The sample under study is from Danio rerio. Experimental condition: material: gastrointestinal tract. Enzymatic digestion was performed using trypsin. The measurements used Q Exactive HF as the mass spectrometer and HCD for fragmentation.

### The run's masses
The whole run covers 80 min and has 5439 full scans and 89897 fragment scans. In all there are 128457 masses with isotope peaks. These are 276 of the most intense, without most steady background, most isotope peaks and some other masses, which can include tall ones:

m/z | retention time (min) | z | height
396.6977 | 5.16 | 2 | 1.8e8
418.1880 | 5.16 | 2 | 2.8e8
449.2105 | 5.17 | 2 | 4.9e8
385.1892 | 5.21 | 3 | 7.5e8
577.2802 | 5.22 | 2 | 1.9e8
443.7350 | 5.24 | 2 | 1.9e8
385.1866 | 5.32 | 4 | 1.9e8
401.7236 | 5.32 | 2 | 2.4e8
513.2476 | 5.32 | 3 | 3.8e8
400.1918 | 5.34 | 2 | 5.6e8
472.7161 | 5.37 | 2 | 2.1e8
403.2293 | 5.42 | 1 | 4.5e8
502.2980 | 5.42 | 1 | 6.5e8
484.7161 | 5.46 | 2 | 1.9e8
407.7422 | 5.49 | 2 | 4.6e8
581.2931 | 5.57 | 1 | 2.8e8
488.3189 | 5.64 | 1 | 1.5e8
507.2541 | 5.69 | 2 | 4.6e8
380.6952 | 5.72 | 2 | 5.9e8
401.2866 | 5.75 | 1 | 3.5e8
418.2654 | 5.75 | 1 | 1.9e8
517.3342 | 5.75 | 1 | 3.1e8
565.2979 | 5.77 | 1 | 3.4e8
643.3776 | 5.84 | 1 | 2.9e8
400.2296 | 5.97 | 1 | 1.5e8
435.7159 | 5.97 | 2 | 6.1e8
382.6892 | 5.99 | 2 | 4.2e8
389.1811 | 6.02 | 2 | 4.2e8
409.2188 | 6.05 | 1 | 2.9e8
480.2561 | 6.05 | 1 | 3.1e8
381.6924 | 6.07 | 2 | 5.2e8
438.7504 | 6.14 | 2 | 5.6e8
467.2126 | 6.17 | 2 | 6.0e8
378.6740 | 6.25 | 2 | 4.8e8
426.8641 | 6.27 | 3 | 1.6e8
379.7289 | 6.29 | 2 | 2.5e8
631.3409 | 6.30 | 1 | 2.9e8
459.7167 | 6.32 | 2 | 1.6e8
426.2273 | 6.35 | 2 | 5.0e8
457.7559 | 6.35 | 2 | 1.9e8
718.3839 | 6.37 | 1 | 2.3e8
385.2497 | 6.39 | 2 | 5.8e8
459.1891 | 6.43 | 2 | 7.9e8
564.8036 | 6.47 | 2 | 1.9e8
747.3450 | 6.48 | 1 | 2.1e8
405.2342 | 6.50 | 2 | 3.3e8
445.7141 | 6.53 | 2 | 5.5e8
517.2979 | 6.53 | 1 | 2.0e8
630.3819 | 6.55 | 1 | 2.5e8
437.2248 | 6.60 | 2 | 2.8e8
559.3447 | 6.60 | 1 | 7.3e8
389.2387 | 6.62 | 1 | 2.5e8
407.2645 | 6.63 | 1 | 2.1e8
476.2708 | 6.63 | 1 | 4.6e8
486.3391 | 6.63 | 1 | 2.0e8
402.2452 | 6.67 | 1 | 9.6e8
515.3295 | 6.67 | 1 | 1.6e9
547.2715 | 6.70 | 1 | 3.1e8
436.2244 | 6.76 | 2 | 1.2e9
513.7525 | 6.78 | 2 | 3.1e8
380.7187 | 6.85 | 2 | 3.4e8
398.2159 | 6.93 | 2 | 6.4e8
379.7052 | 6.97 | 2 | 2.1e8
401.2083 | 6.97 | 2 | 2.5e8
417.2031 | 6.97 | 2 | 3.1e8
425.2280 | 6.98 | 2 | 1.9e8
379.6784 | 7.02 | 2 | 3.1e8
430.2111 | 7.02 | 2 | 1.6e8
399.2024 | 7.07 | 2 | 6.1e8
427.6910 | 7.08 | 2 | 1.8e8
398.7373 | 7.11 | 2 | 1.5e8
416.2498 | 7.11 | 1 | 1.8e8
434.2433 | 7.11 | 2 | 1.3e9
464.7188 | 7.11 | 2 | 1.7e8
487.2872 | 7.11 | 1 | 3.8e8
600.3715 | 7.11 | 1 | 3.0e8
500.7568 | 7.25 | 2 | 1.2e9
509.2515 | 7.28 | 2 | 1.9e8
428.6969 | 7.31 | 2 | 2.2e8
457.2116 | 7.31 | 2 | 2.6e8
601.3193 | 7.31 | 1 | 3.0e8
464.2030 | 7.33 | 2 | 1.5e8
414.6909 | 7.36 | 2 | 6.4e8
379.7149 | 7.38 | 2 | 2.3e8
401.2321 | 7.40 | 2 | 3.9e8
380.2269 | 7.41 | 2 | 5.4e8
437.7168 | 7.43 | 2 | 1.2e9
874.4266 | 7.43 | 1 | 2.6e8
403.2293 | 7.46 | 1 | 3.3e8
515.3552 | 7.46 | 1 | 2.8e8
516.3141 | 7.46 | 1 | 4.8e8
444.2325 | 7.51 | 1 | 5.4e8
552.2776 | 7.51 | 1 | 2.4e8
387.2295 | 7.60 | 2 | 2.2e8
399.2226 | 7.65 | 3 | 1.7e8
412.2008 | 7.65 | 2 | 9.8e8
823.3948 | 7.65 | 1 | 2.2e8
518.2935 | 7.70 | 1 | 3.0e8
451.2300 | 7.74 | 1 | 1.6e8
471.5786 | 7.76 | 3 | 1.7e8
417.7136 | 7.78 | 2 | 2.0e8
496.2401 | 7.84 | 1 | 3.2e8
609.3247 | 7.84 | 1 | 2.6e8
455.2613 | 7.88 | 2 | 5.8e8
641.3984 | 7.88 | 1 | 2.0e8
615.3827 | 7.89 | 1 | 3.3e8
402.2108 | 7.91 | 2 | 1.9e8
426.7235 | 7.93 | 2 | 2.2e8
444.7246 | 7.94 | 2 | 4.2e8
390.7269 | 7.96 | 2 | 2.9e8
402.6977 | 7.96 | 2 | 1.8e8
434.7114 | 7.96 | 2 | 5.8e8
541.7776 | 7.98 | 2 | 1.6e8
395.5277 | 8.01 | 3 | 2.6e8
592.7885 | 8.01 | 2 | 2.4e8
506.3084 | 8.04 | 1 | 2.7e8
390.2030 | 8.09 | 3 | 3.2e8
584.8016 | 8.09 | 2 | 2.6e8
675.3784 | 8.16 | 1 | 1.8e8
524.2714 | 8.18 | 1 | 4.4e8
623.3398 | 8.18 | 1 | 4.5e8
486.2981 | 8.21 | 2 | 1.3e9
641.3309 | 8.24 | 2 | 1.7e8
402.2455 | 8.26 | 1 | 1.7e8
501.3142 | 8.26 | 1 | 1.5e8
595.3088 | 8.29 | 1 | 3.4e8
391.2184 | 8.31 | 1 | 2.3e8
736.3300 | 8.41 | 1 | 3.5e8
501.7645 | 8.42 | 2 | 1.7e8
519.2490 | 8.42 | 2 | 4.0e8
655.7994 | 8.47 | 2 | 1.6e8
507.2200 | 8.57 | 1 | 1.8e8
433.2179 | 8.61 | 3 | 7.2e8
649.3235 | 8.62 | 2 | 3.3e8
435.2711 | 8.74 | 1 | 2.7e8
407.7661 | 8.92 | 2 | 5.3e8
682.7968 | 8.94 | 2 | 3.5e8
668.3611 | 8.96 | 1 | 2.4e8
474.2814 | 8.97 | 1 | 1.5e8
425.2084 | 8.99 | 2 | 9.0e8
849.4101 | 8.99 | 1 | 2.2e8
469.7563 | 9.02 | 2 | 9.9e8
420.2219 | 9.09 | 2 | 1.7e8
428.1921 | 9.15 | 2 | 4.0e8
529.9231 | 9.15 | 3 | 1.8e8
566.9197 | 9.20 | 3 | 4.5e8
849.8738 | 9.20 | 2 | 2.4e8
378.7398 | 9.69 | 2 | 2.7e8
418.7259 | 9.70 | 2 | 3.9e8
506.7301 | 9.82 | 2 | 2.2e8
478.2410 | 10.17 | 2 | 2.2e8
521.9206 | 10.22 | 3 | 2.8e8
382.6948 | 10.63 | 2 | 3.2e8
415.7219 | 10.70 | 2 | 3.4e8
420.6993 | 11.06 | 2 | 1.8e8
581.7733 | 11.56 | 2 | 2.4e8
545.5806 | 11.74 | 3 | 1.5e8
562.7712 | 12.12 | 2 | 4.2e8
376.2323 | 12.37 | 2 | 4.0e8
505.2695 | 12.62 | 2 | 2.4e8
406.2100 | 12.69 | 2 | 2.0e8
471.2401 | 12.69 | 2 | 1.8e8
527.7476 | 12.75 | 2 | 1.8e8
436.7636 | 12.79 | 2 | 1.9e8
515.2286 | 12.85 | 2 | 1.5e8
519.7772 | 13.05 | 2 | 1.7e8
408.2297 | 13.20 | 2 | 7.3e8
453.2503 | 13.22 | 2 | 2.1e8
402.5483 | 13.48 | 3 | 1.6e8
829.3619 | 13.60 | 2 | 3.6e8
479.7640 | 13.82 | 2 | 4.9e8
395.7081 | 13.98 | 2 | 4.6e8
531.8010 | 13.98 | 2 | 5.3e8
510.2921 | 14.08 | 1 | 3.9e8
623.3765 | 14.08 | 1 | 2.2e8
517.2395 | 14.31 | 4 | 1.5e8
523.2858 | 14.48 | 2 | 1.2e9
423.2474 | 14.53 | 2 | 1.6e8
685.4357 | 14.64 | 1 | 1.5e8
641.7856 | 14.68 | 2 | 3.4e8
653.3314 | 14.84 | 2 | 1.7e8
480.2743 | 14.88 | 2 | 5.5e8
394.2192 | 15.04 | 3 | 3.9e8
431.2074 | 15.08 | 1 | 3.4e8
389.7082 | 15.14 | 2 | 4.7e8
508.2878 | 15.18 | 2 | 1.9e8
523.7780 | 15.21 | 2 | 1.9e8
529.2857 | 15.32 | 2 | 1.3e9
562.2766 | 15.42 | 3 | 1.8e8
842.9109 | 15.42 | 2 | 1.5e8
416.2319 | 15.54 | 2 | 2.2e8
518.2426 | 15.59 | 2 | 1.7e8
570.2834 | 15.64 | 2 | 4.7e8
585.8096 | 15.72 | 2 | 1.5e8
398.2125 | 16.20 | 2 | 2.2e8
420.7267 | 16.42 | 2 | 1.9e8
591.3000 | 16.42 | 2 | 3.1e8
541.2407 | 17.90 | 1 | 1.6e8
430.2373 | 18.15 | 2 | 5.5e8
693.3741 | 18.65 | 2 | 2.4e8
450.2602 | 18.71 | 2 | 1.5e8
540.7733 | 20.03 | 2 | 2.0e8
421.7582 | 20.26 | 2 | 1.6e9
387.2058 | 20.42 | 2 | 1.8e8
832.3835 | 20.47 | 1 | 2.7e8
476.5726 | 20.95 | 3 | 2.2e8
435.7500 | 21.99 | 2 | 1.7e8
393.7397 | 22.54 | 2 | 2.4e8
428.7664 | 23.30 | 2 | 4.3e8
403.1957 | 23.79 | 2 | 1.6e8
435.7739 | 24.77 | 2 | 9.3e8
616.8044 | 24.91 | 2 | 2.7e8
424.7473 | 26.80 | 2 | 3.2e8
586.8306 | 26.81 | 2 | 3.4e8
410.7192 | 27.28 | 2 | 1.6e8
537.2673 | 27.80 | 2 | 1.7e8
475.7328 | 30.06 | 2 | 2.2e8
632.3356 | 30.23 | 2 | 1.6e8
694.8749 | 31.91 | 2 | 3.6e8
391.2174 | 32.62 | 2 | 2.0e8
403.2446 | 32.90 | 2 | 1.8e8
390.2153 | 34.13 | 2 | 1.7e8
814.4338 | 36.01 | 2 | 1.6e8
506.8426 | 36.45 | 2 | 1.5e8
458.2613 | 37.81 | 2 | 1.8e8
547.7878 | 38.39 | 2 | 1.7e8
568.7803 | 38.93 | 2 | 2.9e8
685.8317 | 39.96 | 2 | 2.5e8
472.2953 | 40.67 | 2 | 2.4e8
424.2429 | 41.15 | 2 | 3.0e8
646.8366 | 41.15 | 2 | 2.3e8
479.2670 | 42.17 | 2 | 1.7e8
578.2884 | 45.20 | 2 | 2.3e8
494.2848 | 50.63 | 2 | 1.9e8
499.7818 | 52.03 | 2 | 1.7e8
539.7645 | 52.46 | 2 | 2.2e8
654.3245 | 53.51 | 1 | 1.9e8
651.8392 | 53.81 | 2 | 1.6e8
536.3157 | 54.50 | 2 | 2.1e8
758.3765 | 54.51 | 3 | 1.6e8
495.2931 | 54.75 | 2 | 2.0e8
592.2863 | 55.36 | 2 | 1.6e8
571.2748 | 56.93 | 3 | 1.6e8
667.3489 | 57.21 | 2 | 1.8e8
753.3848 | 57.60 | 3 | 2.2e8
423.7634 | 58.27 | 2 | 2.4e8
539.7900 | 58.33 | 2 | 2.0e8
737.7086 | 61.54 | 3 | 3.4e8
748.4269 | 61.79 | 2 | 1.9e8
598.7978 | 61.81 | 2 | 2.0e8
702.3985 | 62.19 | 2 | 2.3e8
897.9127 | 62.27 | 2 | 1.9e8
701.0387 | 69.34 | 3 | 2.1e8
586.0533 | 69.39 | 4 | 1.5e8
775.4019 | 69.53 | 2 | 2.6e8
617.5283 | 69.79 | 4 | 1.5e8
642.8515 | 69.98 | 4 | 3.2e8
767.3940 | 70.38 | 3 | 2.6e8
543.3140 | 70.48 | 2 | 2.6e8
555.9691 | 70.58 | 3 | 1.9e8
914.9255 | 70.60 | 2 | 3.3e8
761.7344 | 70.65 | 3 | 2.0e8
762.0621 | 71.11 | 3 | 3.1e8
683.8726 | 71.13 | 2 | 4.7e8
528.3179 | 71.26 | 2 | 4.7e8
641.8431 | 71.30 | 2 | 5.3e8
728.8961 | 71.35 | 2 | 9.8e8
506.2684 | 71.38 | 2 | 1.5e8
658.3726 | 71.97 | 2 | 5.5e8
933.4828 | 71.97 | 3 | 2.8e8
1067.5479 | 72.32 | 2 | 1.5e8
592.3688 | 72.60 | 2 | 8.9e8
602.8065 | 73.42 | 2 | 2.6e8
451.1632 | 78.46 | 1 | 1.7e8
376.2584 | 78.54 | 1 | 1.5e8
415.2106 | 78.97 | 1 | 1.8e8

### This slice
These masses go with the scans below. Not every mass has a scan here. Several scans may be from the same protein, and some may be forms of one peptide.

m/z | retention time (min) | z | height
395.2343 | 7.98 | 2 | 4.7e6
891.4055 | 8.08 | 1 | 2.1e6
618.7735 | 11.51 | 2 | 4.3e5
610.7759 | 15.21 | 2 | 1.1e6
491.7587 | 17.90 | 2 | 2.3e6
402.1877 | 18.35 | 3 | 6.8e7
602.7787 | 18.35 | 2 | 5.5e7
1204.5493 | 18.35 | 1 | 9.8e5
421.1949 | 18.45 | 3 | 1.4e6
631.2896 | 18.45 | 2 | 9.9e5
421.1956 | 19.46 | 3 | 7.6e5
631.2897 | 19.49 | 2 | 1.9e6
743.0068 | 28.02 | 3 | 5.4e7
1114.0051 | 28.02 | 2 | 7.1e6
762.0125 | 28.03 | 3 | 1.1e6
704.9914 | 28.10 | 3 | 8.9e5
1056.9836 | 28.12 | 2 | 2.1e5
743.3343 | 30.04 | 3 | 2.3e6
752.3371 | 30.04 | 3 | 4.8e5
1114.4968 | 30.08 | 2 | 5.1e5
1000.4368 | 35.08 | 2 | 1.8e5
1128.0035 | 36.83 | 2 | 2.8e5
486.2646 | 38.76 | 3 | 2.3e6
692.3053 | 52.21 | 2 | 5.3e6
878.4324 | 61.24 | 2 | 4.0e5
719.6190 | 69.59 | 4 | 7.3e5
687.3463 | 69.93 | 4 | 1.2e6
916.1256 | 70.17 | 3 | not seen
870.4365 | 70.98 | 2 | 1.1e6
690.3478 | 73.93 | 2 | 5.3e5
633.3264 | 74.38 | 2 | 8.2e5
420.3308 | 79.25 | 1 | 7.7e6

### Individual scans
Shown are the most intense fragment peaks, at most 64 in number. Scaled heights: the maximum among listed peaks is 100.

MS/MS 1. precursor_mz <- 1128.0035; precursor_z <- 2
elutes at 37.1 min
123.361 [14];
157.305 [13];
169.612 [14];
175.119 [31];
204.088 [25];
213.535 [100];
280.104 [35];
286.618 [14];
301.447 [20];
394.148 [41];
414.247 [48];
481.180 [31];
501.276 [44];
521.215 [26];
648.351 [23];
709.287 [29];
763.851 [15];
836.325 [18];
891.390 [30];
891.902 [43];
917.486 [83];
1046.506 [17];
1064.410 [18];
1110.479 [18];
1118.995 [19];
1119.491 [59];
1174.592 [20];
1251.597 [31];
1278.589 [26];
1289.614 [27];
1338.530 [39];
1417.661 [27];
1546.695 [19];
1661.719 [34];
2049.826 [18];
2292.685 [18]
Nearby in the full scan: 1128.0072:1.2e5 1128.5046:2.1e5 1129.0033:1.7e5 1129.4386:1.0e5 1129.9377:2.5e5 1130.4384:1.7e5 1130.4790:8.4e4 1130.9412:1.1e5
Match: (+27.99)-NHNSIDEQDQEPTAFSPAAR
Confidence: high
Source protein: Lysosomal alpha-glucosidase isoform X1 (gaa2, A0A8M3AXU8)
Matched peaks:
y1	175.119
y4	414.247
y5	501.276
y6	648.351
y9	917.486
y10	1046.506
y11	1174.592
y12	1289.614
y13	1417.661
y14	1546.695
y15	1661.719
b2	280.104
b3	394.148
b4	481.180
b6	709.287
b11	1338.530
b9-NH3	1064.410
parent-H2O^2	1118.995
parent-NH3^2	1119.491

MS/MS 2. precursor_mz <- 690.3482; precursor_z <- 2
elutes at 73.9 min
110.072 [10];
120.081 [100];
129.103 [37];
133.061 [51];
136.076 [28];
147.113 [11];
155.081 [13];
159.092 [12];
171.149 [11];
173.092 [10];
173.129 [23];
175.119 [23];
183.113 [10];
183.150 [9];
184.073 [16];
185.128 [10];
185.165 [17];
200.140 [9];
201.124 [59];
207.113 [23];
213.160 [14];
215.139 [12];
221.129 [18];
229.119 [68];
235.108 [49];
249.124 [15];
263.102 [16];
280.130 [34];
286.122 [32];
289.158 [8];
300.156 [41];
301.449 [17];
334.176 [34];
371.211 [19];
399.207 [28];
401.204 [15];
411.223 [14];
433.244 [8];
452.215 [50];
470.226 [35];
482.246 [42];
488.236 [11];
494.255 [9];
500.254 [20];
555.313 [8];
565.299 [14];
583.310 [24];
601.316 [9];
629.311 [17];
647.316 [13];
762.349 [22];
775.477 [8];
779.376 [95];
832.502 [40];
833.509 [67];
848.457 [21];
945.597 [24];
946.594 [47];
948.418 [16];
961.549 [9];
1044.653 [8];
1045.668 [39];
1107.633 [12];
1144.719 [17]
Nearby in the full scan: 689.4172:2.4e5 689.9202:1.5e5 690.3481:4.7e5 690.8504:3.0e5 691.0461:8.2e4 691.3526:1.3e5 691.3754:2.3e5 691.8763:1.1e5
Match: DLATSIPGMLTFN
Confidence: very high
Source protein: Lysosomal alpha-glucosidase isoform X1 (gaa2, A0A8M3AXU8)
Matched peaks:
y1	133.061
y2	280.130
y7	779.376
b2	229.119
b3	300.156
b4	401.204
b5	488.236
b6	601.316
y2-NH3	263.102
y7-NH3	762.349
b5-H2O	470.226
b6-H2O	583.310
a2	201.124
int(PGM)	286.122
int(IPGM)	399.207
int(PGMLT)	500.254
F immonium	120.081

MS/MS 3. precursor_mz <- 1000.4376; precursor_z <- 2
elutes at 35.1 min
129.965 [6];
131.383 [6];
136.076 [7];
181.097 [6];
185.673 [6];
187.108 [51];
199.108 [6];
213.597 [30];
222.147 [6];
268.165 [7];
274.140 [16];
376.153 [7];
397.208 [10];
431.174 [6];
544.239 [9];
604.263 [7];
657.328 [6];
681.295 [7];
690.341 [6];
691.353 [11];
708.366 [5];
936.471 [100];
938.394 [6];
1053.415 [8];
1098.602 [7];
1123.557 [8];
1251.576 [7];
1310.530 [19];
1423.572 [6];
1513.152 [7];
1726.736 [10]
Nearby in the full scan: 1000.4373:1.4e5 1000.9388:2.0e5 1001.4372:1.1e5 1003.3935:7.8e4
Match: NHNSIDEQDQEPTAFSPA
Confidence: high
Source protein: Lysosomal alpha-glucosidase isoform X1 (gaa2, A0A8M3AXU8)
Matched peaks:
y2	187.108
y3	274.140
y7	690.341
b6	681.295
b8	938.394
b9	1053.415
b11	1310.530
b15	1726.736

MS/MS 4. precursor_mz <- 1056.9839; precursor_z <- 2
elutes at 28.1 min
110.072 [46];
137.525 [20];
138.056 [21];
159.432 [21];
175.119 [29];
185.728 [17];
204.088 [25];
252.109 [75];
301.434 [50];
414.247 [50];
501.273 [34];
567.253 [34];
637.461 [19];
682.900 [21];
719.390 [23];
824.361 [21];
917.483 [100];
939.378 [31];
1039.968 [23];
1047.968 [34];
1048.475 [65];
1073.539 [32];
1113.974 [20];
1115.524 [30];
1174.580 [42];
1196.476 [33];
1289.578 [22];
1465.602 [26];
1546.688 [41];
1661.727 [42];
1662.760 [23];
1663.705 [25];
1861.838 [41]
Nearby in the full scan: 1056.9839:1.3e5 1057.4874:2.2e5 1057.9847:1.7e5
Against scan 1, the neutral mass is about 142.04 Da lighter. Recurring here: scan 1's y1, y4, y5, y9, y11, y14 and y15. Moved by the same mass: that scan's b3 to 252.109 (b2 here), b6 to 567.253 (b5 here), b11 to 1196.476 (b10 here).
Match: HNSIDEQDQEPTAFSPAAR
Confidence: very high
Source protein: Lysosomal alpha-glucosidase isoform X1 (gaa2, A0A8M3AXU8)
Matched peaks:
y1	175.119
y4	414.247
y5	501.273
y7	719.390
y9	917.483
y11	1174.580
y14	1546.688
y15	1661.727
y17	1861.838
b2	252.109
b5	567.253
b7	824.361
b8	939.378
b10	1196.476
b13	1465.602
parent-H2O^2	1047.968
parent-NH3^2	1048.475
H immonium	110.072

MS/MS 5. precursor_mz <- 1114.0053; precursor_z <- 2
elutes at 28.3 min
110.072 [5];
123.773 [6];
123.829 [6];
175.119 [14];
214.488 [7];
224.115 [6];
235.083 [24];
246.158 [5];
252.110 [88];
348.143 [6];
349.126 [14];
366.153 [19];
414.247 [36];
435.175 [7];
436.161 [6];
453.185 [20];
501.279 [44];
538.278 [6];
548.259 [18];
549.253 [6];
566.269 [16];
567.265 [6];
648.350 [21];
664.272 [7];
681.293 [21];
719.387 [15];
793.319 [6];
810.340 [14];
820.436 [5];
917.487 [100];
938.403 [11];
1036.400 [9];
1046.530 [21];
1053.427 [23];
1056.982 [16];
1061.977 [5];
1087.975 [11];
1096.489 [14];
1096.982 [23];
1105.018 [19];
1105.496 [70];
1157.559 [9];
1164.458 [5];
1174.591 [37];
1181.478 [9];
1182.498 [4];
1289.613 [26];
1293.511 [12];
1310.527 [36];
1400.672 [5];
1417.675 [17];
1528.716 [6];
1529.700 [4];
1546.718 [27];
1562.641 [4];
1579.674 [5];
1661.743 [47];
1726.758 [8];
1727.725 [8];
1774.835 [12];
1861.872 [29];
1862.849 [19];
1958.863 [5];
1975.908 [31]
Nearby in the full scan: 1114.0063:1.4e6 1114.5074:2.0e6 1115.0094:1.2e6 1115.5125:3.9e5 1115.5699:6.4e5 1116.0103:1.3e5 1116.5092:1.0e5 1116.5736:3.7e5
Compared with scan 1, the neutral mass is about 28.00 Da lighter. Shared peaks include scan 1's y6, y9, y10, y11, y12, y13, y14 and y15. Shifted by that mass: that scan's b2 to 252.110, b3 to 366.153, b4 to 453.185, b6 to 681.293, b11 to 1310.527.
Match: NHNSIDEQDQEPTAFSPAAR
Confidence: very high
Source protein: Lysosomal alpha-glucosidase isoform X1 (gaa2, A0A8M3AXU8)
Matched peaks:
y1	175.119
y2	246.158
y4	414.247
y5	501.279
y6	648.350
y7	719.387
y8	820.436
y9	917.487
y10	1046.530
y11	1174.591
y12	1289.613
y13	1417.675
y14	1546.718
y15	1661.743
y16	1774.835
y17	1861.872
y18	1975.908
y19^2	1056.982
b2	252.110
b3	366.153
b4	453.185
b5	566.269
b6	681.293
b7	810.340
b8	938.403
b9	1053.427
b10	1181.478
b11	1310.527
b14	1579.674
y11-NH3	1157.559
y14-H2O	1528.716
y14-NH3	1529.700
y18-NH3	1958.863
b2-NH3	235.083
b3-H2O	348.143
b3-NH3	349.126
b4-H2O	435.175
b4-NH3	436.161
b5-H2O	548.259
b6-NH3	664.272
b7-NH3	793.319
b9-NH3	1036.400
b10-NH3	1164.458
b11-NH3	1293.511
b14-NH3	1562.641
a2	224.115
a5	538.278
parent-NH3^2	1105.496
H immonium	110.072

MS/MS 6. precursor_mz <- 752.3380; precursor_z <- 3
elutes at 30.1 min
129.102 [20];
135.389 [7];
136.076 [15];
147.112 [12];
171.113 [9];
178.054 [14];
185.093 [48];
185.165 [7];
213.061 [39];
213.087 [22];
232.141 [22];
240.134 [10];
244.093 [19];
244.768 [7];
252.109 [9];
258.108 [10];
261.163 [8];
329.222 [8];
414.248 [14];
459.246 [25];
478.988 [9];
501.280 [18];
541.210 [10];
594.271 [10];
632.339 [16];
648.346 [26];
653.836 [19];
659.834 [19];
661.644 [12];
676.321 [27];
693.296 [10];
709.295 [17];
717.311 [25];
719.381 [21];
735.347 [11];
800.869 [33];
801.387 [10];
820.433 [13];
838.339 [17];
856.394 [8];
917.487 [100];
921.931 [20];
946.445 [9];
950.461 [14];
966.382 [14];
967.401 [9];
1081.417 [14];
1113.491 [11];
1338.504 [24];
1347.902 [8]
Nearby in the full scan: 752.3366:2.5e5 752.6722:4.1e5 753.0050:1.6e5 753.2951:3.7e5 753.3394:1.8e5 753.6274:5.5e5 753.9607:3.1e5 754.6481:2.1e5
Same neutral mass as scan 1, at another charge, but 7 min earlier. A modification may sit on another residue here, which would move the fragments between the two sites. Shared peaks include scan 1's b6, b11, y4, y5, y6 and y9.
Match: NHNS(+27.99)IDEQDQEPTAFSPAAR
Confidence: moderate
Close rivals: (+27.99)-NHNSIDEQDQEPTAFSPAAR (very low)
Source protein: Lysosomal alpha-glucosidase isoform X1 (gaa2, A0A8M3AXU8)
Matched peaks, taking the likeliest candidate:
y4	414.248
y5	501.280
y6	648.346
y7	719.381
y8	820.433
y9	917.487
y9^2	459.246
b2	252.109
b5	594.271
b6	709.295
b7	838.339
b8	966.382
b9	1081.417
b9^2	541.210
b11	1338.504
int(PAA)	240.134

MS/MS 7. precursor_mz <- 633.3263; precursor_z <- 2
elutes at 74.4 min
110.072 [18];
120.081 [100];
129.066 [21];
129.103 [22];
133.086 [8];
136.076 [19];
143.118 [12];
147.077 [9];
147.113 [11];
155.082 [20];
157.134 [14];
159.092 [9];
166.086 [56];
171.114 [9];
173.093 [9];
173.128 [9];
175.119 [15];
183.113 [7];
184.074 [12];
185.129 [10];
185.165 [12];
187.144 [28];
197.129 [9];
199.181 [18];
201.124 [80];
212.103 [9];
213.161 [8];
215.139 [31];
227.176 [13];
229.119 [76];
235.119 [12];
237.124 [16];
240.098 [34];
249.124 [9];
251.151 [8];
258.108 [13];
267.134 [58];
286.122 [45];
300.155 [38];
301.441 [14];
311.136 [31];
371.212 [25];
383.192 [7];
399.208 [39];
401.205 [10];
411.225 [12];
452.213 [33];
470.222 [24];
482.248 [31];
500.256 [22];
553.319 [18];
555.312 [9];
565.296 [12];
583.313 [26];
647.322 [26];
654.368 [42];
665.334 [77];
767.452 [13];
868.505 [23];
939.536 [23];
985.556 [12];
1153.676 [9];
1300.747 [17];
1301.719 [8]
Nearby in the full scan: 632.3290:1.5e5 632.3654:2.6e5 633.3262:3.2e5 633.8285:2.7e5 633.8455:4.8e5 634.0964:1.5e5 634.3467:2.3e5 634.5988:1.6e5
Against scan 2, the neutral mass is about 114.04 Da lighter. Shared peaks include scan 2's b2, b3 and b4. Shifted by that mass: that scan's y2 to 166.086 (y1 here), y7 to 665.334 (y6 here).
Match: DLATSIPGMLTF
Confidence: very high
Source protein: Lysosomal alpha-glucosidase isoform X1 (gaa2, A0A8M3AXU8)
Matched peaks:
y1	166.086
y2	267.134
y6	665.334
b2	229.119
b3	300.155
b4	401.205
y2-H2O	249.124
y6-H2O	647.322
b4-H2O	383.192
b5-H2O	470.222
b6-H2O	583.313
a2	201.124
int(PG)	155.082
int(LA-CO)	157.134
int(AT)	173.093
int(LA)	185.129
int(LT-CO)	187.144
int(LT-H2O)	197.129
int(LT)	215.139
int(PGM)	286.122
int(IPGM)	399.208
int(PGMLT)	500.256
F immonium	120.081

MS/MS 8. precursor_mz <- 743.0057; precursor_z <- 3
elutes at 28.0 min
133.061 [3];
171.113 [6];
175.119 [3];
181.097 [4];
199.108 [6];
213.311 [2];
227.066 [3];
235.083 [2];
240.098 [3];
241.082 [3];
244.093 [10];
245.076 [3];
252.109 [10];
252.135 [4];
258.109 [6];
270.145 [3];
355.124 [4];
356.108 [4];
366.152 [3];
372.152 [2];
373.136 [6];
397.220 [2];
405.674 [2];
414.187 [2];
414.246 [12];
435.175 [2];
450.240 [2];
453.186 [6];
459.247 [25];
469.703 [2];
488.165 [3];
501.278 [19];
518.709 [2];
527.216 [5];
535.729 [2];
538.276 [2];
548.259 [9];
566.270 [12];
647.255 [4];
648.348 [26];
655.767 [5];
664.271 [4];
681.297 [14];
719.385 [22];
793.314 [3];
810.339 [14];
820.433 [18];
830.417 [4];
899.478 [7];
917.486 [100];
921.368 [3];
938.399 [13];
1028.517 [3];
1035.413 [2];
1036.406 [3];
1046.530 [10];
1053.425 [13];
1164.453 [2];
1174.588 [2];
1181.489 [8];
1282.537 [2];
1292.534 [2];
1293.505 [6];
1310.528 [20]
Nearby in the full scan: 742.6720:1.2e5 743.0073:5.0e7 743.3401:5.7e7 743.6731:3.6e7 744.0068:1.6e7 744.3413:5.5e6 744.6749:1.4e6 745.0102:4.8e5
The same neutral mass as scan 5, in a different charge state and at about the same time. Recurring here: that scan's y4, y5, y6, y7, y8, y9, y10 and y11.
Match: NHNSIDEQDQEPTAFSPAAR
Confidence: very high
Source protein: Lysosomal alpha-glucosidase isoform X1 (gaa2, A0A8M3AXU8)
Matched peaks:
y1	175.119
y4	414.246
y5	501.278
y6	648.348
y7	719.385
y8	820.433
y9	917.486
y9^2	459.247
y10	1046.530
y11	1174.588
b2	252.109
b3	366.152
b4	453.186
b5	566.270
b6	681.297
b7	810.339
b7^2	405.674
b8	938.399
b8^2	469.703
b9	1053.425
b9^2	527.216
b10	1181.489
b11	1310.528
b11^2	655.767
y4-NH3	397.220
y9-H2O	899.478
y9-H2O^2	450.240
y10-H2O	1028.517
b2-NH3	235.083
b4-H2O	435.175
b5-H2O	548.259
b6-NH3	664.271
b7-NH3	793.314
b8-NH3	921.368
b9-H2O	1035.413
b9-NH3	1036.406
b10-NH3	1164.453
b11-NH3	1293.505
b11-NH3^2	647.255
a5	538.276
a11	1282.537
int(PT-CO)	171.113
int(PT-H2O)	181.097
int(PT)	199.108
int(DE-H2O)	227.066
int(EQ-H2O)	240.098
int(QD)	244.093
int(DE)	245.076
int(PTA-H2O)	252.135
int(EQ)	258.109
int(PTA)	270.145
int(DEQ-H2O)	355.124
int(QDQ)	372.152
int(DEQ)	373.136
int(DEQD)	488.165

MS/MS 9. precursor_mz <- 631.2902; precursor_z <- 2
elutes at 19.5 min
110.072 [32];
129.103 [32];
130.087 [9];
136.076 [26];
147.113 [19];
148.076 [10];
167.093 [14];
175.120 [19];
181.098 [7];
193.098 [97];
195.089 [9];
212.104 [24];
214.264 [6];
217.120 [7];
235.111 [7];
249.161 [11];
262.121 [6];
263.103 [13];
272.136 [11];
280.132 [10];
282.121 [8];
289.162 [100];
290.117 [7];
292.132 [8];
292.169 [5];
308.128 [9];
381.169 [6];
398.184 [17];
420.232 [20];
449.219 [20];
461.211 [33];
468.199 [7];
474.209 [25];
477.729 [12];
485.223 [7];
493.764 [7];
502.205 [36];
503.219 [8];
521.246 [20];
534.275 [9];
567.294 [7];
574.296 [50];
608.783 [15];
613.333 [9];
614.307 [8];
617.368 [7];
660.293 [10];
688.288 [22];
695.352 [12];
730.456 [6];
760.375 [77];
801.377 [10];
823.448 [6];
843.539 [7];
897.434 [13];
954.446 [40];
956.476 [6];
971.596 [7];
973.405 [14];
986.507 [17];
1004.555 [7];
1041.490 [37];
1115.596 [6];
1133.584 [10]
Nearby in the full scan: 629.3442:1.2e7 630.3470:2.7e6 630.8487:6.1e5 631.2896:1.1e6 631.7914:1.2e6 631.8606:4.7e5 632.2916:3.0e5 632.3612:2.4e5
Match: (+57.02)-YSGHWLGDNR
Confidence: high
Source protein: Lysosomal alpha-glucosidase isoform X1 (gaa2, A0A8M3AXU8)
Matched peaks:
y1	175.120
y2	289.162
y4	461.211
y5	574.296
y6	760.375
y7	897.434
y7^2	449.219
y8	954.446
y8^2	477.729
y9	1041.490
y9^2	521.246
b2	308.128
b4	502.205
b5	688.288
b6	801.377
b8	973.405
y2-NH3	272.136
b2-H2O	290.117
a1	193.098
a2	280.132
a4	474.209
a5	660.293
int(GH-CO)	167.093
int(GH)	195.089
int(SGH)	282.121
int(GHW)	381.169
int(SGHW)	468.199
H immonium	110.072
Y immonium	136.076

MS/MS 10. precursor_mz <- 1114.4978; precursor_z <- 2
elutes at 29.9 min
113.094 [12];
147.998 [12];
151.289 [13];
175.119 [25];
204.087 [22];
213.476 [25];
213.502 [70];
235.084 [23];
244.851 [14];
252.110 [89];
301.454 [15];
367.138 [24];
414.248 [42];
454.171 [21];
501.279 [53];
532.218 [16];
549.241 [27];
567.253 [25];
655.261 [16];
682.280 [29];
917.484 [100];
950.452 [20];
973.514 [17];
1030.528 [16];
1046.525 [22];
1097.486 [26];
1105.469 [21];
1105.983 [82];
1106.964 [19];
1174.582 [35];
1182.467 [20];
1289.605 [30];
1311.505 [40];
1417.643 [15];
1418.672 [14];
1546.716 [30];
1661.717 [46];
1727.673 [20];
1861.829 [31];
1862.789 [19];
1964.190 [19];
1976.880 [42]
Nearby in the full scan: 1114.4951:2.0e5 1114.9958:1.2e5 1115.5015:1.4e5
Relative to scan 5, the neutral mass is about 0.99 Da heavier. Recurring here: scan 5's y4, y5, y9, y10, y11, y12, y14 and y15. Shifted by that mass: scan 5's b3 to 367.138, b4 to 454.171, b5 to 567.253, b6 to 682.280, b10 to 1182.467.
Match: NHN(+0.98)SIDEQDQEPTAFSPAAR
Confidence: very high
Source protein: Lysosomal alpha-glucosidase isoform X1 (gaa2, A0A8M3AXU8)
Matched peaks:
y1	175.119
y4	414.248
y5	501.279
y9	917.484
y10	1046.525
y11	1174.582
y12	1289.605
y14	1546.716
y15	1661.717
y17	1861.829
y18	1976.880
b2	252.110
b3	367.138
b4	454.171
b5	567.253
b6	682.280
b10	1182.467
b11	1311.505
b2-NH3	235.084
b5-H2O	549.241
parent-NH3^2	1105.983

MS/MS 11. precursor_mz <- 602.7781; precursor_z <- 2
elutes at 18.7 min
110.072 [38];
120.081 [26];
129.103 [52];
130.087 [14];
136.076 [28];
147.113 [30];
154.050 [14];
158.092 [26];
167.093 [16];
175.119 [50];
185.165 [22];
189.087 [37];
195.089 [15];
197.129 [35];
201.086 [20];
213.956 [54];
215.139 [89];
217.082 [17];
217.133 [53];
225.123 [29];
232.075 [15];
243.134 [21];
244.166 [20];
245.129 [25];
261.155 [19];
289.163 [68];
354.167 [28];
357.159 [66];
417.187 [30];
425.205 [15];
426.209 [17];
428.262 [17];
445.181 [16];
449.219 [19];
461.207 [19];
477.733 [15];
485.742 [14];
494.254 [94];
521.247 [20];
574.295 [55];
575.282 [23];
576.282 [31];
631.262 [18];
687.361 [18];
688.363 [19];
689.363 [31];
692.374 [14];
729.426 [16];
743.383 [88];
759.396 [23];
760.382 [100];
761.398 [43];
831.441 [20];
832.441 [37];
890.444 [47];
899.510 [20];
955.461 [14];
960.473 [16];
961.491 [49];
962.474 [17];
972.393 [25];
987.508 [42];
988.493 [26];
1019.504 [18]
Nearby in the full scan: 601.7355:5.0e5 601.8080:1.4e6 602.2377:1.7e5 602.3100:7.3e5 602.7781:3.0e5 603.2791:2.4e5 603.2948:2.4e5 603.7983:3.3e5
Compared with scan 9, the neutral mass is about 57.02 Da lighter. Shared peaks include that scan's y1, y2, y4, y5, y6, y7^2, y8^2 and y9^2. Shifted by that mass: scan 9's b4 to 445.181, b5 to 631.262.
Match: YSGHWLGDNR
Confidence: very high
Source protein: Lysosomal alpha-glucosidase isoform X1 (gaa2, A0A8M3AXU8)
Matched peaks:
y1	175.119
y2	289.163
y4	461.207
y5	574.295
y6	760.382
y7^2	449.219
y8^2	477.733
y9^2	521.247
b4	445.181
b5	631.262
y1-NH3	158.092
a4	417.187
int(GHWL)	494.254
H immonium	110.072
Y immonium	136.076

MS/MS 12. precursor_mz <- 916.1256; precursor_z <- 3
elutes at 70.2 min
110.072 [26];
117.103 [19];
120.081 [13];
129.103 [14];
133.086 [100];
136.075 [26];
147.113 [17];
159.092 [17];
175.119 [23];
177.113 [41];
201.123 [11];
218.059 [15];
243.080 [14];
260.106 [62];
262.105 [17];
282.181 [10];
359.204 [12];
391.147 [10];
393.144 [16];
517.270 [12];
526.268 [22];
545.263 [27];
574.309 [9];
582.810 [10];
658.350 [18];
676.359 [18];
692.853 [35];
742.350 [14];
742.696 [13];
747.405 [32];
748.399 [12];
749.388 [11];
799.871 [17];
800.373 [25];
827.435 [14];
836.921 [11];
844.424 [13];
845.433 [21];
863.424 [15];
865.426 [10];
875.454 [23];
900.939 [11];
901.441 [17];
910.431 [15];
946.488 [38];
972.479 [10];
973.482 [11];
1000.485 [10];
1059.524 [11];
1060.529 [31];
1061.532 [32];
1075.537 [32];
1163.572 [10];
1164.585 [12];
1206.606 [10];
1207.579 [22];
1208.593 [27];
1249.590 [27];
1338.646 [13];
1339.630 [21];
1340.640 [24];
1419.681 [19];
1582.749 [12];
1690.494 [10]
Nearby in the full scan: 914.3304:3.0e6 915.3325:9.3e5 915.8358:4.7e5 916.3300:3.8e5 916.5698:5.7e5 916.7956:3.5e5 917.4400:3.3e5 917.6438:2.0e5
Match: unidentified

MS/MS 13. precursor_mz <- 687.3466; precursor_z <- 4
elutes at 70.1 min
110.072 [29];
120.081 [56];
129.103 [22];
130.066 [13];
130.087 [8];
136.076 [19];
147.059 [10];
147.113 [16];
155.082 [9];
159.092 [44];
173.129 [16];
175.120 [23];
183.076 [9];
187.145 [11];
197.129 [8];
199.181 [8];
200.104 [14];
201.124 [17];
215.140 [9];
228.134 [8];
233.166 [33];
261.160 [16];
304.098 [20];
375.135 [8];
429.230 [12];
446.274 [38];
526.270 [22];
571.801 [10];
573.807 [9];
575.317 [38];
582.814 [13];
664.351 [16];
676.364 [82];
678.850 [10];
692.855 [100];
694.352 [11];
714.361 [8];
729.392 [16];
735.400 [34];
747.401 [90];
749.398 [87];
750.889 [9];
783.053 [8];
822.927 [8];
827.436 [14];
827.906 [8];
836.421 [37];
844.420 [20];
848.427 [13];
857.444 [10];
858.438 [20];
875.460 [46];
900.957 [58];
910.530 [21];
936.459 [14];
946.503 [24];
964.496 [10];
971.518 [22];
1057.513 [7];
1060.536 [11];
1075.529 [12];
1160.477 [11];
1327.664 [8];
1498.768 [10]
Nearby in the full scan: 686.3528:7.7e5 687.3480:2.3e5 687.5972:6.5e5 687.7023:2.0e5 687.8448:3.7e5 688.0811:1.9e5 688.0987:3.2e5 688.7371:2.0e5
Match: no confident match

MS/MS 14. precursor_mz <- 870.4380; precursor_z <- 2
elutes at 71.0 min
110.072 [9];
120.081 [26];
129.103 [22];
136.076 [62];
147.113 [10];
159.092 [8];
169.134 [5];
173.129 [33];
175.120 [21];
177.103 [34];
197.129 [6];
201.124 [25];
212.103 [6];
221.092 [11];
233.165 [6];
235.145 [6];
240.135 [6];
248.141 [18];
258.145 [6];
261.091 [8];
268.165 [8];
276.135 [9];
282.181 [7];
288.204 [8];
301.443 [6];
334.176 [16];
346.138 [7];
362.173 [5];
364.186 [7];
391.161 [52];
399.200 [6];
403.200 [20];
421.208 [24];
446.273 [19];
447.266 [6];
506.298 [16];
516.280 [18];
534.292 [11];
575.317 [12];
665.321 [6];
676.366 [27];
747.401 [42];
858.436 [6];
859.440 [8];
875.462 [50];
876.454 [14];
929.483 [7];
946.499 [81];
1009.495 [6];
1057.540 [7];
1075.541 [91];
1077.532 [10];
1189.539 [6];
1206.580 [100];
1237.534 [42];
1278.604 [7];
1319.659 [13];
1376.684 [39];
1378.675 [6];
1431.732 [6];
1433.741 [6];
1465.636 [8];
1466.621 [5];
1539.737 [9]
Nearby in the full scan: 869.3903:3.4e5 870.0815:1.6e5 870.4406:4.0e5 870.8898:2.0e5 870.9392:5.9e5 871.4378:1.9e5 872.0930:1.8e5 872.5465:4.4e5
Match: SLYGLMEAQATESALR
Confidence: very high
Source protein: Lysosomal alpha-glucosidase isoform X1 (gaa2, A0A8M3AXU8)
Matched peaks:
y1	175.120
y2	288.204
y4	446.273
y5	575.317
y6	676.366
y7	747.401
y8	875.462
y9	946.499
y10	1075.541
y11	1206.580
y12	1319.659
y13	1376.684
y14	1539.737
b2	201.124
b3	364.186
b4	421.208
b5	534.292
y8-NH3	858.436
y10-H2O	1057.540
b4-H2O	403.200
b5-H2O	516.280
a2	173.129
a5	506.298
int(YG)	221.092
int(ME)	261.091
int(LYG)	334.176
Y immonium	136.076

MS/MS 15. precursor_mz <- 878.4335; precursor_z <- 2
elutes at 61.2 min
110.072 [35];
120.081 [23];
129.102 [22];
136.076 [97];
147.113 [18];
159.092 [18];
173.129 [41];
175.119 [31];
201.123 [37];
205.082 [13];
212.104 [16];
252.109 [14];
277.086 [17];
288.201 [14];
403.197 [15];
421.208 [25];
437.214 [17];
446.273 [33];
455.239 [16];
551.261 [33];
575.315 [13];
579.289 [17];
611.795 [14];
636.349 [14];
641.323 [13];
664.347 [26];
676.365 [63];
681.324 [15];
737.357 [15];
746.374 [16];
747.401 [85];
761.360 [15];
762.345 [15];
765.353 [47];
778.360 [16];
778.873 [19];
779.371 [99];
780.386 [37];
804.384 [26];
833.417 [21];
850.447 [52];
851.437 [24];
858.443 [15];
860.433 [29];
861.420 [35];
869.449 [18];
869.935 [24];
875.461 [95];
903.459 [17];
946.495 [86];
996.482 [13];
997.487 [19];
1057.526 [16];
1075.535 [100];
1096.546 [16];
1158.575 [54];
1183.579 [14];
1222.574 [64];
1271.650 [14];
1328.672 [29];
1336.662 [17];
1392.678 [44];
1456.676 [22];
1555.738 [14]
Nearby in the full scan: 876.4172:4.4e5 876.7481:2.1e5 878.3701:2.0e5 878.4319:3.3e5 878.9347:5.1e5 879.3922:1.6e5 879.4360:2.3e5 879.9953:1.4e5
Against scan 14, the neutral mass is about 15.99 Da heavier. The peaks in common include that scan's y2, y4, y5, y6, y7, y8, y9 and y10. Shifted by that mass: that scan's y11 to 1222.574, y13 to 1392.678, y14 to 1555.738.
Match: SLYGLM(+15.99)EAQATESALR
Confidence: very high
Source protein: Lysosomal alpha-glucosidase isoform X1 (gaa2, A0A8M3AXU8)
Matched peaks:
y1	175.119
y2	288.201
y4	446.273
y5	575.315
y6	676.365
y7	747.401
y8	875.461
y9	946.495
y10	1075.535
y11	1222.574
y11^2	611.795
y13	1392.678
y14	1555.738
b2	201.123
b4	421.208
b6	681.324
y8-NH3	858.443
y10-H2O	1057.526
y11-CH4SO	1158.575
y12-CH4SO	1271.650
y13-CH4SO	1328.672
b4-H2O	403.197
b7-CH4SO	746.374
a2	173.129
int(M(+15.99)E)	277.086
Y immonium	136.076

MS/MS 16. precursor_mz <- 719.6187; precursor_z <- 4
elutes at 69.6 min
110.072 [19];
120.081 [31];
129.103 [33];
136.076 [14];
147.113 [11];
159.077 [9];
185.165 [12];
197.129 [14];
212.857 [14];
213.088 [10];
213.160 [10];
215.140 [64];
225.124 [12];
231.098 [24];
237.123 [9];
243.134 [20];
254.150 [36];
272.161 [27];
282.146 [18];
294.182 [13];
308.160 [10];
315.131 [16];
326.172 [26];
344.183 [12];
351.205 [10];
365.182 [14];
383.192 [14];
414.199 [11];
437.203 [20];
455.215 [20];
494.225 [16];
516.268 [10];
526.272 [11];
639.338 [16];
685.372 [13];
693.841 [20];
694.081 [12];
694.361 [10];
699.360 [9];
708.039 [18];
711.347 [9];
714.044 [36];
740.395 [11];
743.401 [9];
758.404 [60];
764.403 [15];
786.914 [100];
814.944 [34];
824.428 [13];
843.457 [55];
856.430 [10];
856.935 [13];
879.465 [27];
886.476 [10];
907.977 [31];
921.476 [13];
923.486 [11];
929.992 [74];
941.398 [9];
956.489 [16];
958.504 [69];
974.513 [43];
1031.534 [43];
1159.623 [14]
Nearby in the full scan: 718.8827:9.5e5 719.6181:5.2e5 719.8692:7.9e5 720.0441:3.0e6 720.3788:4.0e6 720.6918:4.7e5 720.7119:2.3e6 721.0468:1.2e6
Match: ISVHYNIHSLYGLM(+15.99)EAQATESALRR
Confidence: low
Source protein: Lysosomal alpha-glucosidase isoform X1 (gaa2, A0A8M3AXU8), if the peptide is right
Matched peaks:
y15^2	856.430
y17^2	956.489
y24^3	921.476
b9^2	526.272
y8-NH3	886.476
y15-CH4SO^2	824.428
b13-H2O^2	740.395
H immonium	110.072
Y immonium	136.076
y15^2 M+1	856.935

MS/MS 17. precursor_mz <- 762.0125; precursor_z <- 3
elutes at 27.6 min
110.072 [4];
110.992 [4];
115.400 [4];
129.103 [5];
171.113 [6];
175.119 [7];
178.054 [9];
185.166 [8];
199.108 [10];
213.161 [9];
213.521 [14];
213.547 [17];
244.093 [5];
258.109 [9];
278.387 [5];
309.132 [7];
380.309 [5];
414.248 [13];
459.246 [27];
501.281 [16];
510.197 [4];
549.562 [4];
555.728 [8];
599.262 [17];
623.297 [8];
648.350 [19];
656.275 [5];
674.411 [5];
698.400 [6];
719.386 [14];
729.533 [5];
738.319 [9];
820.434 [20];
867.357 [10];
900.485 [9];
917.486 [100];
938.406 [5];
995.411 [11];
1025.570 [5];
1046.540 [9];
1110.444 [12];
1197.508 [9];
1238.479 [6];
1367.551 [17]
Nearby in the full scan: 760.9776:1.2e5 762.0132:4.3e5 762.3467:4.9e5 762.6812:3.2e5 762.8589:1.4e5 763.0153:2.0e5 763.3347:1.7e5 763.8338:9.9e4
Compared with scan 5, the neutral mass is about 57.02 Da heavier. Shared peaks include that scan's y1, y4, y5, y6, y7, y8, y9 and y10. Moved by the same mass: that scan's b2 to 309.132, b5 to 623.297, b6 to 738.319, b7 to 867.357, b8 to 995.411.
Match: NH(+57.02)NSIDEQDQEPTAFSPAAR
Confidence: low
Close rivals: (+57.02)-NHNSIDEQDQEPTAFSPAAR (very low)
Source protein: Lysosomal alpha-glucosidase isoform X1 (gaa2, A0A8M3AXU8), if the peptide is right
Matched peaks, taking the likeliest candidate:
y1	175.119
y4	414.248
y5	501.281
y6	648.350
y7	719.386
y8	820.434
y9	917.486
y9^2	459.246
y10	1046.540
b2	309.132
b5	623.297
b6	738.319
b7	867.357
b8	995.411
b9	1110.444
b9^2	555.728
b11	1367.551
int(PT-CO)	171.113
int(PT)	199.108
int(QD)	244.093
int(EQ)	258.109
H immonium	110.072

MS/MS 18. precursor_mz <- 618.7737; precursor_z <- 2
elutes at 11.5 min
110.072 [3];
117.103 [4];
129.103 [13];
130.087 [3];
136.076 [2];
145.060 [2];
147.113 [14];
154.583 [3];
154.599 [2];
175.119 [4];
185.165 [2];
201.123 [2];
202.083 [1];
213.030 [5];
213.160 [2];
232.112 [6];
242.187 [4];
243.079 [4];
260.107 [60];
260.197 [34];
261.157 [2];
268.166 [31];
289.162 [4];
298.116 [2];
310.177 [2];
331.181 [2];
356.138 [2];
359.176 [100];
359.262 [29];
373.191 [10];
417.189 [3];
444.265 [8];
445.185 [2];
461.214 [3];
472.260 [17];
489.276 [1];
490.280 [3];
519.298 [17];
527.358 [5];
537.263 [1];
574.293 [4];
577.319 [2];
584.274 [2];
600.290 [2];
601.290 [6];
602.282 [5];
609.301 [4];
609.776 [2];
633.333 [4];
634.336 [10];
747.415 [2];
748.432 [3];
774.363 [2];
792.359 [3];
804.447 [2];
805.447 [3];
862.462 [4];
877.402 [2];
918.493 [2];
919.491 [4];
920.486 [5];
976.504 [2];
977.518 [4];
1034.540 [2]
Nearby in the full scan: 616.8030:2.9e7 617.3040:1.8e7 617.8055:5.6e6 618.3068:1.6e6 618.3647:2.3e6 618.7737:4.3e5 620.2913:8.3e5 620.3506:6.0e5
Match: YSGHW(+31.99)LGDNR
Confidence: low
Source protein: Lysosomal alpha-glucosidase isoform X1 (gaa2, A0A8M3AXU8), if the peptide is right
Matched peaks:
y1	175.119
y2	289.162
y4	461.214
y5	574.293
y6	792.359
b4	445.185
b7^2	417.189
y6-H2O	774.363
parent-H2O^2	609.776
H immonium	110.072
Y immonium	136.076

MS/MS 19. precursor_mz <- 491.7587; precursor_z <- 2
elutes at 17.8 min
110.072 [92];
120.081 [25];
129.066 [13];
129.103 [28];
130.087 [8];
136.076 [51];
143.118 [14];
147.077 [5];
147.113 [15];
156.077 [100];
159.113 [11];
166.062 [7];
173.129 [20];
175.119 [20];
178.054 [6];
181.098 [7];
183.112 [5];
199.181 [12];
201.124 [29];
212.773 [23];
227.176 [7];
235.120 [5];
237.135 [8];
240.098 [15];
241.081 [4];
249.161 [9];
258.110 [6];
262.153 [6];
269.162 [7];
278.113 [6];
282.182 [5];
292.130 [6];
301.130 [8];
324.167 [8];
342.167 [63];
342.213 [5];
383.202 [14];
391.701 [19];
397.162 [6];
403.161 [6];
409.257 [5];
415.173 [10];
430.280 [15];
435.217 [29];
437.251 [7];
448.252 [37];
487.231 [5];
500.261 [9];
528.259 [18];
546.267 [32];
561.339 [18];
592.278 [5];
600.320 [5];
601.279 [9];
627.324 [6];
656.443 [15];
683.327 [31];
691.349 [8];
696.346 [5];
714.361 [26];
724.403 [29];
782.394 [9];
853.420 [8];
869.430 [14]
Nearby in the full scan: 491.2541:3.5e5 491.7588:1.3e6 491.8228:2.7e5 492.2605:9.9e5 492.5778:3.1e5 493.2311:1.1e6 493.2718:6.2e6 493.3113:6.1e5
Match: ISVHYNIH
Confidence: very high
Source protein: Lysosomal alpha-glucosidase isoform X1 (gaa2, A0A8M3AXU8)
Matched peaks:
y1	156.077
y2	269.162
y3	383.202
y4	546.267
y5	683.327
y5^2	342.167
y6	782.394
y6^2	391.701
y7	869.430
y7^2	435.217
b2	201.124
b4	437.251
b5	600.320
b6	714.361
y4-H2O	528.259
b2-H2O	183.112
b3-H2O	282.182
b6-H2O	696.346
a2	173.129
a4	409.257
int(VH)	237.135
int(YN)	278.113
int(HY)	301.130
int(SVH)	324.167
int(HYN)	415.173
int(SVHY)	487.231
H immonium	110.072
Y immonium	136.076

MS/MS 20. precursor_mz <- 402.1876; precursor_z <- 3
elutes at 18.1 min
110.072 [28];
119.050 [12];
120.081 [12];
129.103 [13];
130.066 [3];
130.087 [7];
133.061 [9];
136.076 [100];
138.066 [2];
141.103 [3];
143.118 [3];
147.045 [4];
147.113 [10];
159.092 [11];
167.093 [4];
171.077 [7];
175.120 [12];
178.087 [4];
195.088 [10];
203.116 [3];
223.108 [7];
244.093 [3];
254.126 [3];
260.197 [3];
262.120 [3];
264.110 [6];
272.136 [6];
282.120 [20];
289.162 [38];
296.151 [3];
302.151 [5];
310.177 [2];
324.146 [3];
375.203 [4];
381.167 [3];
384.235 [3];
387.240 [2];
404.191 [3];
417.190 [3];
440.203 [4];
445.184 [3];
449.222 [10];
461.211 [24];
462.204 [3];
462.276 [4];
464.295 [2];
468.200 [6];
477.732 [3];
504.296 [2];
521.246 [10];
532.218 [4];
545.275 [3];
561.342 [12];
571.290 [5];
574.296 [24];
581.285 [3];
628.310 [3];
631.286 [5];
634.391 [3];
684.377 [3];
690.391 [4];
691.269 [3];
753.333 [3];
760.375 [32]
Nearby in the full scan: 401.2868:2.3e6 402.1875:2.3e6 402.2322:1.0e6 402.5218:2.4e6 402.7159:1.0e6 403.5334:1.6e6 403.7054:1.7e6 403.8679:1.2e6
The same neutral mass as scan 11, at another charge. Recurring here: that scan's y1, y2, y4, y5, y6, y7^2, y8^2 and y9^2.
Match: YSGHWLGDNR
Confidence: very high
Source protein: Lysosomal alpha-glucosidase isoform X1 (gaa2, A0A8M3AXU8)
Matched peaks:
y1	175.120
y2	289.162
y3	404.191
y4	461.211
y5	574.296
y6	760.375
y7^2	449.222
y8^2	477.732
y9^2	521.246
b4	445.184
y2-NH3	272.136
a2	223.108
a4	417.190
int(GH-CO)	167.093
int(GH)	195.088
int(SGH-H2O)	264.110
int(SGH)	282.120
int(HW-CO)	296.151
int(HW)	324.146
int(GHW)	381.167
int(SGHW)	468.200
H immonium	110.072
Y immonium	136.076
W immonium	159.092

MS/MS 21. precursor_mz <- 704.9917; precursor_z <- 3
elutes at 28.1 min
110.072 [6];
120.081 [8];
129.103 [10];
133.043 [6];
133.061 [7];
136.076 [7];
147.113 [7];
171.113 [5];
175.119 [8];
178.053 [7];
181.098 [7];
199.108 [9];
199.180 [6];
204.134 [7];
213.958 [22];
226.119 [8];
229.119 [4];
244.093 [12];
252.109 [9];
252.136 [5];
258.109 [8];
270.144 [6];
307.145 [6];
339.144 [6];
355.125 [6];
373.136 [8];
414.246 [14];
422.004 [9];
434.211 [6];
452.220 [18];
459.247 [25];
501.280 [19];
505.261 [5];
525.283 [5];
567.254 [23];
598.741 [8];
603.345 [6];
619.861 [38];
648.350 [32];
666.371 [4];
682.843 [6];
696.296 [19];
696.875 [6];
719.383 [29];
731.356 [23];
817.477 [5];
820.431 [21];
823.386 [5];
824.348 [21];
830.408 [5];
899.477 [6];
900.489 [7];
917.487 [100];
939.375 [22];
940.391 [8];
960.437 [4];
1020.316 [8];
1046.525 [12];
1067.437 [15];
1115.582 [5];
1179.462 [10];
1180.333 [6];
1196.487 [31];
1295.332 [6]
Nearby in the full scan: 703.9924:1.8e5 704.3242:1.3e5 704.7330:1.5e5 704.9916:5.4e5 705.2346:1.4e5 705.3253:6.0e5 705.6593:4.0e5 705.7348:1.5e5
Same neutral mass as scan 4, at another charge and at about the same time. Recurring here: scan 4's b7, b8, b10, y1, y4, y5, y7 and y9.
Match: HNSIDEQDQEPTAFSPAAR
Confidence: very high
Source protein: Lysosomal alpha-glucosidase isoform X1 (gaa2, A0A8M3AXU8)
Matched peaks:
y1	175.119
y4	414.246
y5	501.280
y6	648.350
y7	719.383
y8	820.431
y9	917.487
y9^2	459.247
y10	1046.525
b2	252.109
b3	339.144
b4	452.220
b5	567.254
b6	696.296
b7	824.348
b8	939.375
b9	1067.437
b10	1196.487
b10^2	598.741
y9-H2O	899.477
b4-H2O	434.211
b10-NH3	1179.462
int(PT-CO)	171.113
int(PT-H2O)	181.098
int(PT)	199.108
int(ID)	229.119
int(QD)	244.093
int(PTA-H2O)	252.136
int(EQ)	258.109
int(PTA)	270.144
int(DEQ-H2O)	355.125
int(DEQ)	373.136
H immonium	110.072
F immonium	120.081

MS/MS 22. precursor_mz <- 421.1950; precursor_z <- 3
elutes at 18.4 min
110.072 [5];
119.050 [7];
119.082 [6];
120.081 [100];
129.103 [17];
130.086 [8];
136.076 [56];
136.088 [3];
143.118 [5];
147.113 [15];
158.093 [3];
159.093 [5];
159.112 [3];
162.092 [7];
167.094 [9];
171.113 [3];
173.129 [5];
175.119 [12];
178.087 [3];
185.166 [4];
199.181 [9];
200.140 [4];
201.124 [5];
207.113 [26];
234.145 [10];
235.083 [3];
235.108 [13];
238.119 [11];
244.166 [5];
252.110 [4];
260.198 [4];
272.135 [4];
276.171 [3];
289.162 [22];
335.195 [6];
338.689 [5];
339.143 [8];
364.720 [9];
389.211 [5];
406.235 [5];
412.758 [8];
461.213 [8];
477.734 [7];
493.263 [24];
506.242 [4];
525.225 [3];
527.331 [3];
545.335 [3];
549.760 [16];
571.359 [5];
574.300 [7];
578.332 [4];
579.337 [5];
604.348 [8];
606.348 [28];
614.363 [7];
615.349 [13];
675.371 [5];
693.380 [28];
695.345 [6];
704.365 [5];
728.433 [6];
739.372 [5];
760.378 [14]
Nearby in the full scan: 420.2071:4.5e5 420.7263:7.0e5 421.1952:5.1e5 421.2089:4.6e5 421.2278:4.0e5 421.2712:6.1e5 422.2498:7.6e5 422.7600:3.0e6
Same neutral mass as scan 9, at another charge. A modification may sit on another residue here, which would move the fragments between the two sites. The peaks in common include that scan's y1, y2, y4, y5 and y6.
Match: YSGH(+57.02)WLGDNR
Confidence: high
Source protein: Lysosomal alpha-glucosidase isoform X1 (gaa2, A0A8M3AXU8)
Matched peaks:
y1	175.119
y2	289.162
y4	461.213
y5	574.300
y6	760.378
y7^2	477.734
y8^2	506.242
y9^2	549.760
y1-NH3	158.093
y2-NH3	272.135
int(SGH(+57.02))	339.143
int(SGH(+57.02)W)	525.225
H immonium	110.072
Y immonium	136.076
W immonium	159.093

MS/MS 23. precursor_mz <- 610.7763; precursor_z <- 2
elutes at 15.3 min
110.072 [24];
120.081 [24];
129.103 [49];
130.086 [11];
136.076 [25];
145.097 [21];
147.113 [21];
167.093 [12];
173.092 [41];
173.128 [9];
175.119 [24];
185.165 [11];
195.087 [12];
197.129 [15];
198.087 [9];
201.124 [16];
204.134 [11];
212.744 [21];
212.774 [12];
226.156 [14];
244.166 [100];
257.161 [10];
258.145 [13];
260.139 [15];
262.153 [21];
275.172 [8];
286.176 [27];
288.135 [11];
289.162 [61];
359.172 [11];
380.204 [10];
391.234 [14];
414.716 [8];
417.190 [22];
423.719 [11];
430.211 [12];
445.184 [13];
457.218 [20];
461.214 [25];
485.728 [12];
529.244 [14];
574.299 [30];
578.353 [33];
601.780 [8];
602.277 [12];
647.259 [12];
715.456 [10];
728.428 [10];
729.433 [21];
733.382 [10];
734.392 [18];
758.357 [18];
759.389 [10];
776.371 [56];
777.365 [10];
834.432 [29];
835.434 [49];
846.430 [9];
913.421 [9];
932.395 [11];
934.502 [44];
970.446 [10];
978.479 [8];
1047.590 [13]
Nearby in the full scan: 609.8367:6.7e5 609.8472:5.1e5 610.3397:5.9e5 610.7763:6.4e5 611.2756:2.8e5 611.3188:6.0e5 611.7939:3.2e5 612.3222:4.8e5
Compared with scan 11, the neutral mass is about 16.00 Da heavier. The peaks in common include that scan's b4, y1, y2, y4 and y5. Moved by the same mass, divided by the ion's charge: scan 11's b5 to 647.259, y6 to 776.371, y7^2 to 457.218, y8^2 to 485.728, y9^2 to 529.244.
Match: YSGHW(+15.99)LGDNR
Confidence: moderate
Source protein: Lysosomal alpha-glucosidase isoform X1 (gaa2, A0A8M3AXU8), if the peptide is right
Matched peaks:
y1	175.119
y2	289.162
y4	461.214
y5	574.299
y6	776.371
y7	913.421
y7^2	457.218
y8	970.446
y8^2	485.728
y9^2	529.244
b4	445.184
b5	647.259
b8	932.395
y6-H2O	758.357
a4	417.190
parent-H2O^2	601.780
H immonium	110.072
Y immonium	136.076

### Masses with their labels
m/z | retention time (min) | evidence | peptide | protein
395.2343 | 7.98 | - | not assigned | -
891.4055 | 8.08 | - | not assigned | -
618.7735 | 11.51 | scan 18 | YSGHW(+31.99)LGDNR (only a guess) | gaa2, if the peptide is right
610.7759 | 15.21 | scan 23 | YSGHW(+15.99)LGDNR (uncertain) | gaa2, if the peptide is right
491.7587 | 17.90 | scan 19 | ISVHYNIH | gaa2
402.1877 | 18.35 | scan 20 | YSGHWLGDNR | gaa2
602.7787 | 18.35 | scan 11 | YSGHWLGDNR | gaa2
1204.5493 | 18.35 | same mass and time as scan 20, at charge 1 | YSGHWLGDNR | gaa2
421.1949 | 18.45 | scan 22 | YSGH(+57.02)WLGDNR | gaa2
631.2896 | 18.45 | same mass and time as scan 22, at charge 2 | YSGH(+57.02)WLGDNR | gaa2
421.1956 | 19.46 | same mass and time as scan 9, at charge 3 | (+57.02)-YSGHWLGDNR | gaa2
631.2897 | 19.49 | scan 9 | (+57.02)-YSGHWLGDNR | gaa2
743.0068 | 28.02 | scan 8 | NHNSIDEQDQEPTAFSPAAR | gaa2
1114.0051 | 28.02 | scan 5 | NHNSIDEQDQEPTAFSPAAR | gaa2
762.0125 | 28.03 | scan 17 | NH(+57.02)NSIDEQDQEPTAFSPAAR (uncertain) | gaa2, if the peptide is right
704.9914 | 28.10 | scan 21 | HNSIDEQDQEPTAFSPAAR | gaa2
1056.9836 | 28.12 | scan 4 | HNSIDEQDQEPTAFSPAAR | gaa2
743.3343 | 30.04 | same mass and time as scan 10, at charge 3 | NHN(+0.98)SIDEQDQEPTAFSPAAR | gaa2
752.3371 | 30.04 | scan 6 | NHNS(+27.99)IDEQDQEPTAFSPAAR (site uncertain) | gaa2
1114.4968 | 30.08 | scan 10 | NHN(+0.98)SIDEQDQEPTAFSPAAR | gaa2
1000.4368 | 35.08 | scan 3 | NHNSIDEQDQEPTAFSPA | gaa2
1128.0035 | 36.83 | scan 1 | (+27.99)-NHNSIDEQDQEPTAFSPAAR | gaa2
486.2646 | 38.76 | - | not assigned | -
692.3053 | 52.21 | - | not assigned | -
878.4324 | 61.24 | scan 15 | SLYGLM(+15.99)EAQATESALR | gaa2
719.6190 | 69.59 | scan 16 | ISVHYNIHSLYGLM(+15.99)EAQATESALRR (uncertain) | gaa2, if the peptide is right
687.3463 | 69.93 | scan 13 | not assigned | -
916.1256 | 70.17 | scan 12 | not assigned | -
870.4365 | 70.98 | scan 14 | SLYGLMEAQATESALR | gaa2
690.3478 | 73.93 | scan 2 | DLATSIPGMLTFN | gaa2
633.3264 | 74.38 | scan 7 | DLATSIPGMLTF | gaa2
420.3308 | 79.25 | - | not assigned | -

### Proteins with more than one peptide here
- Scans 1, 2, 3, 4, 5, 6, 7, 8, 9, 10, 11, 14, 15, 19, 20, 21 and 22: 8 peptides of Lysosomal alpha-glucosidase isoform X1 (gaa2, A0A8M3AXU8). These scans cover residues 597-620, 641-650, 655-667 and 705-724 of its 966 residues. Scans 16, 17, 18 and 23 may belong here too.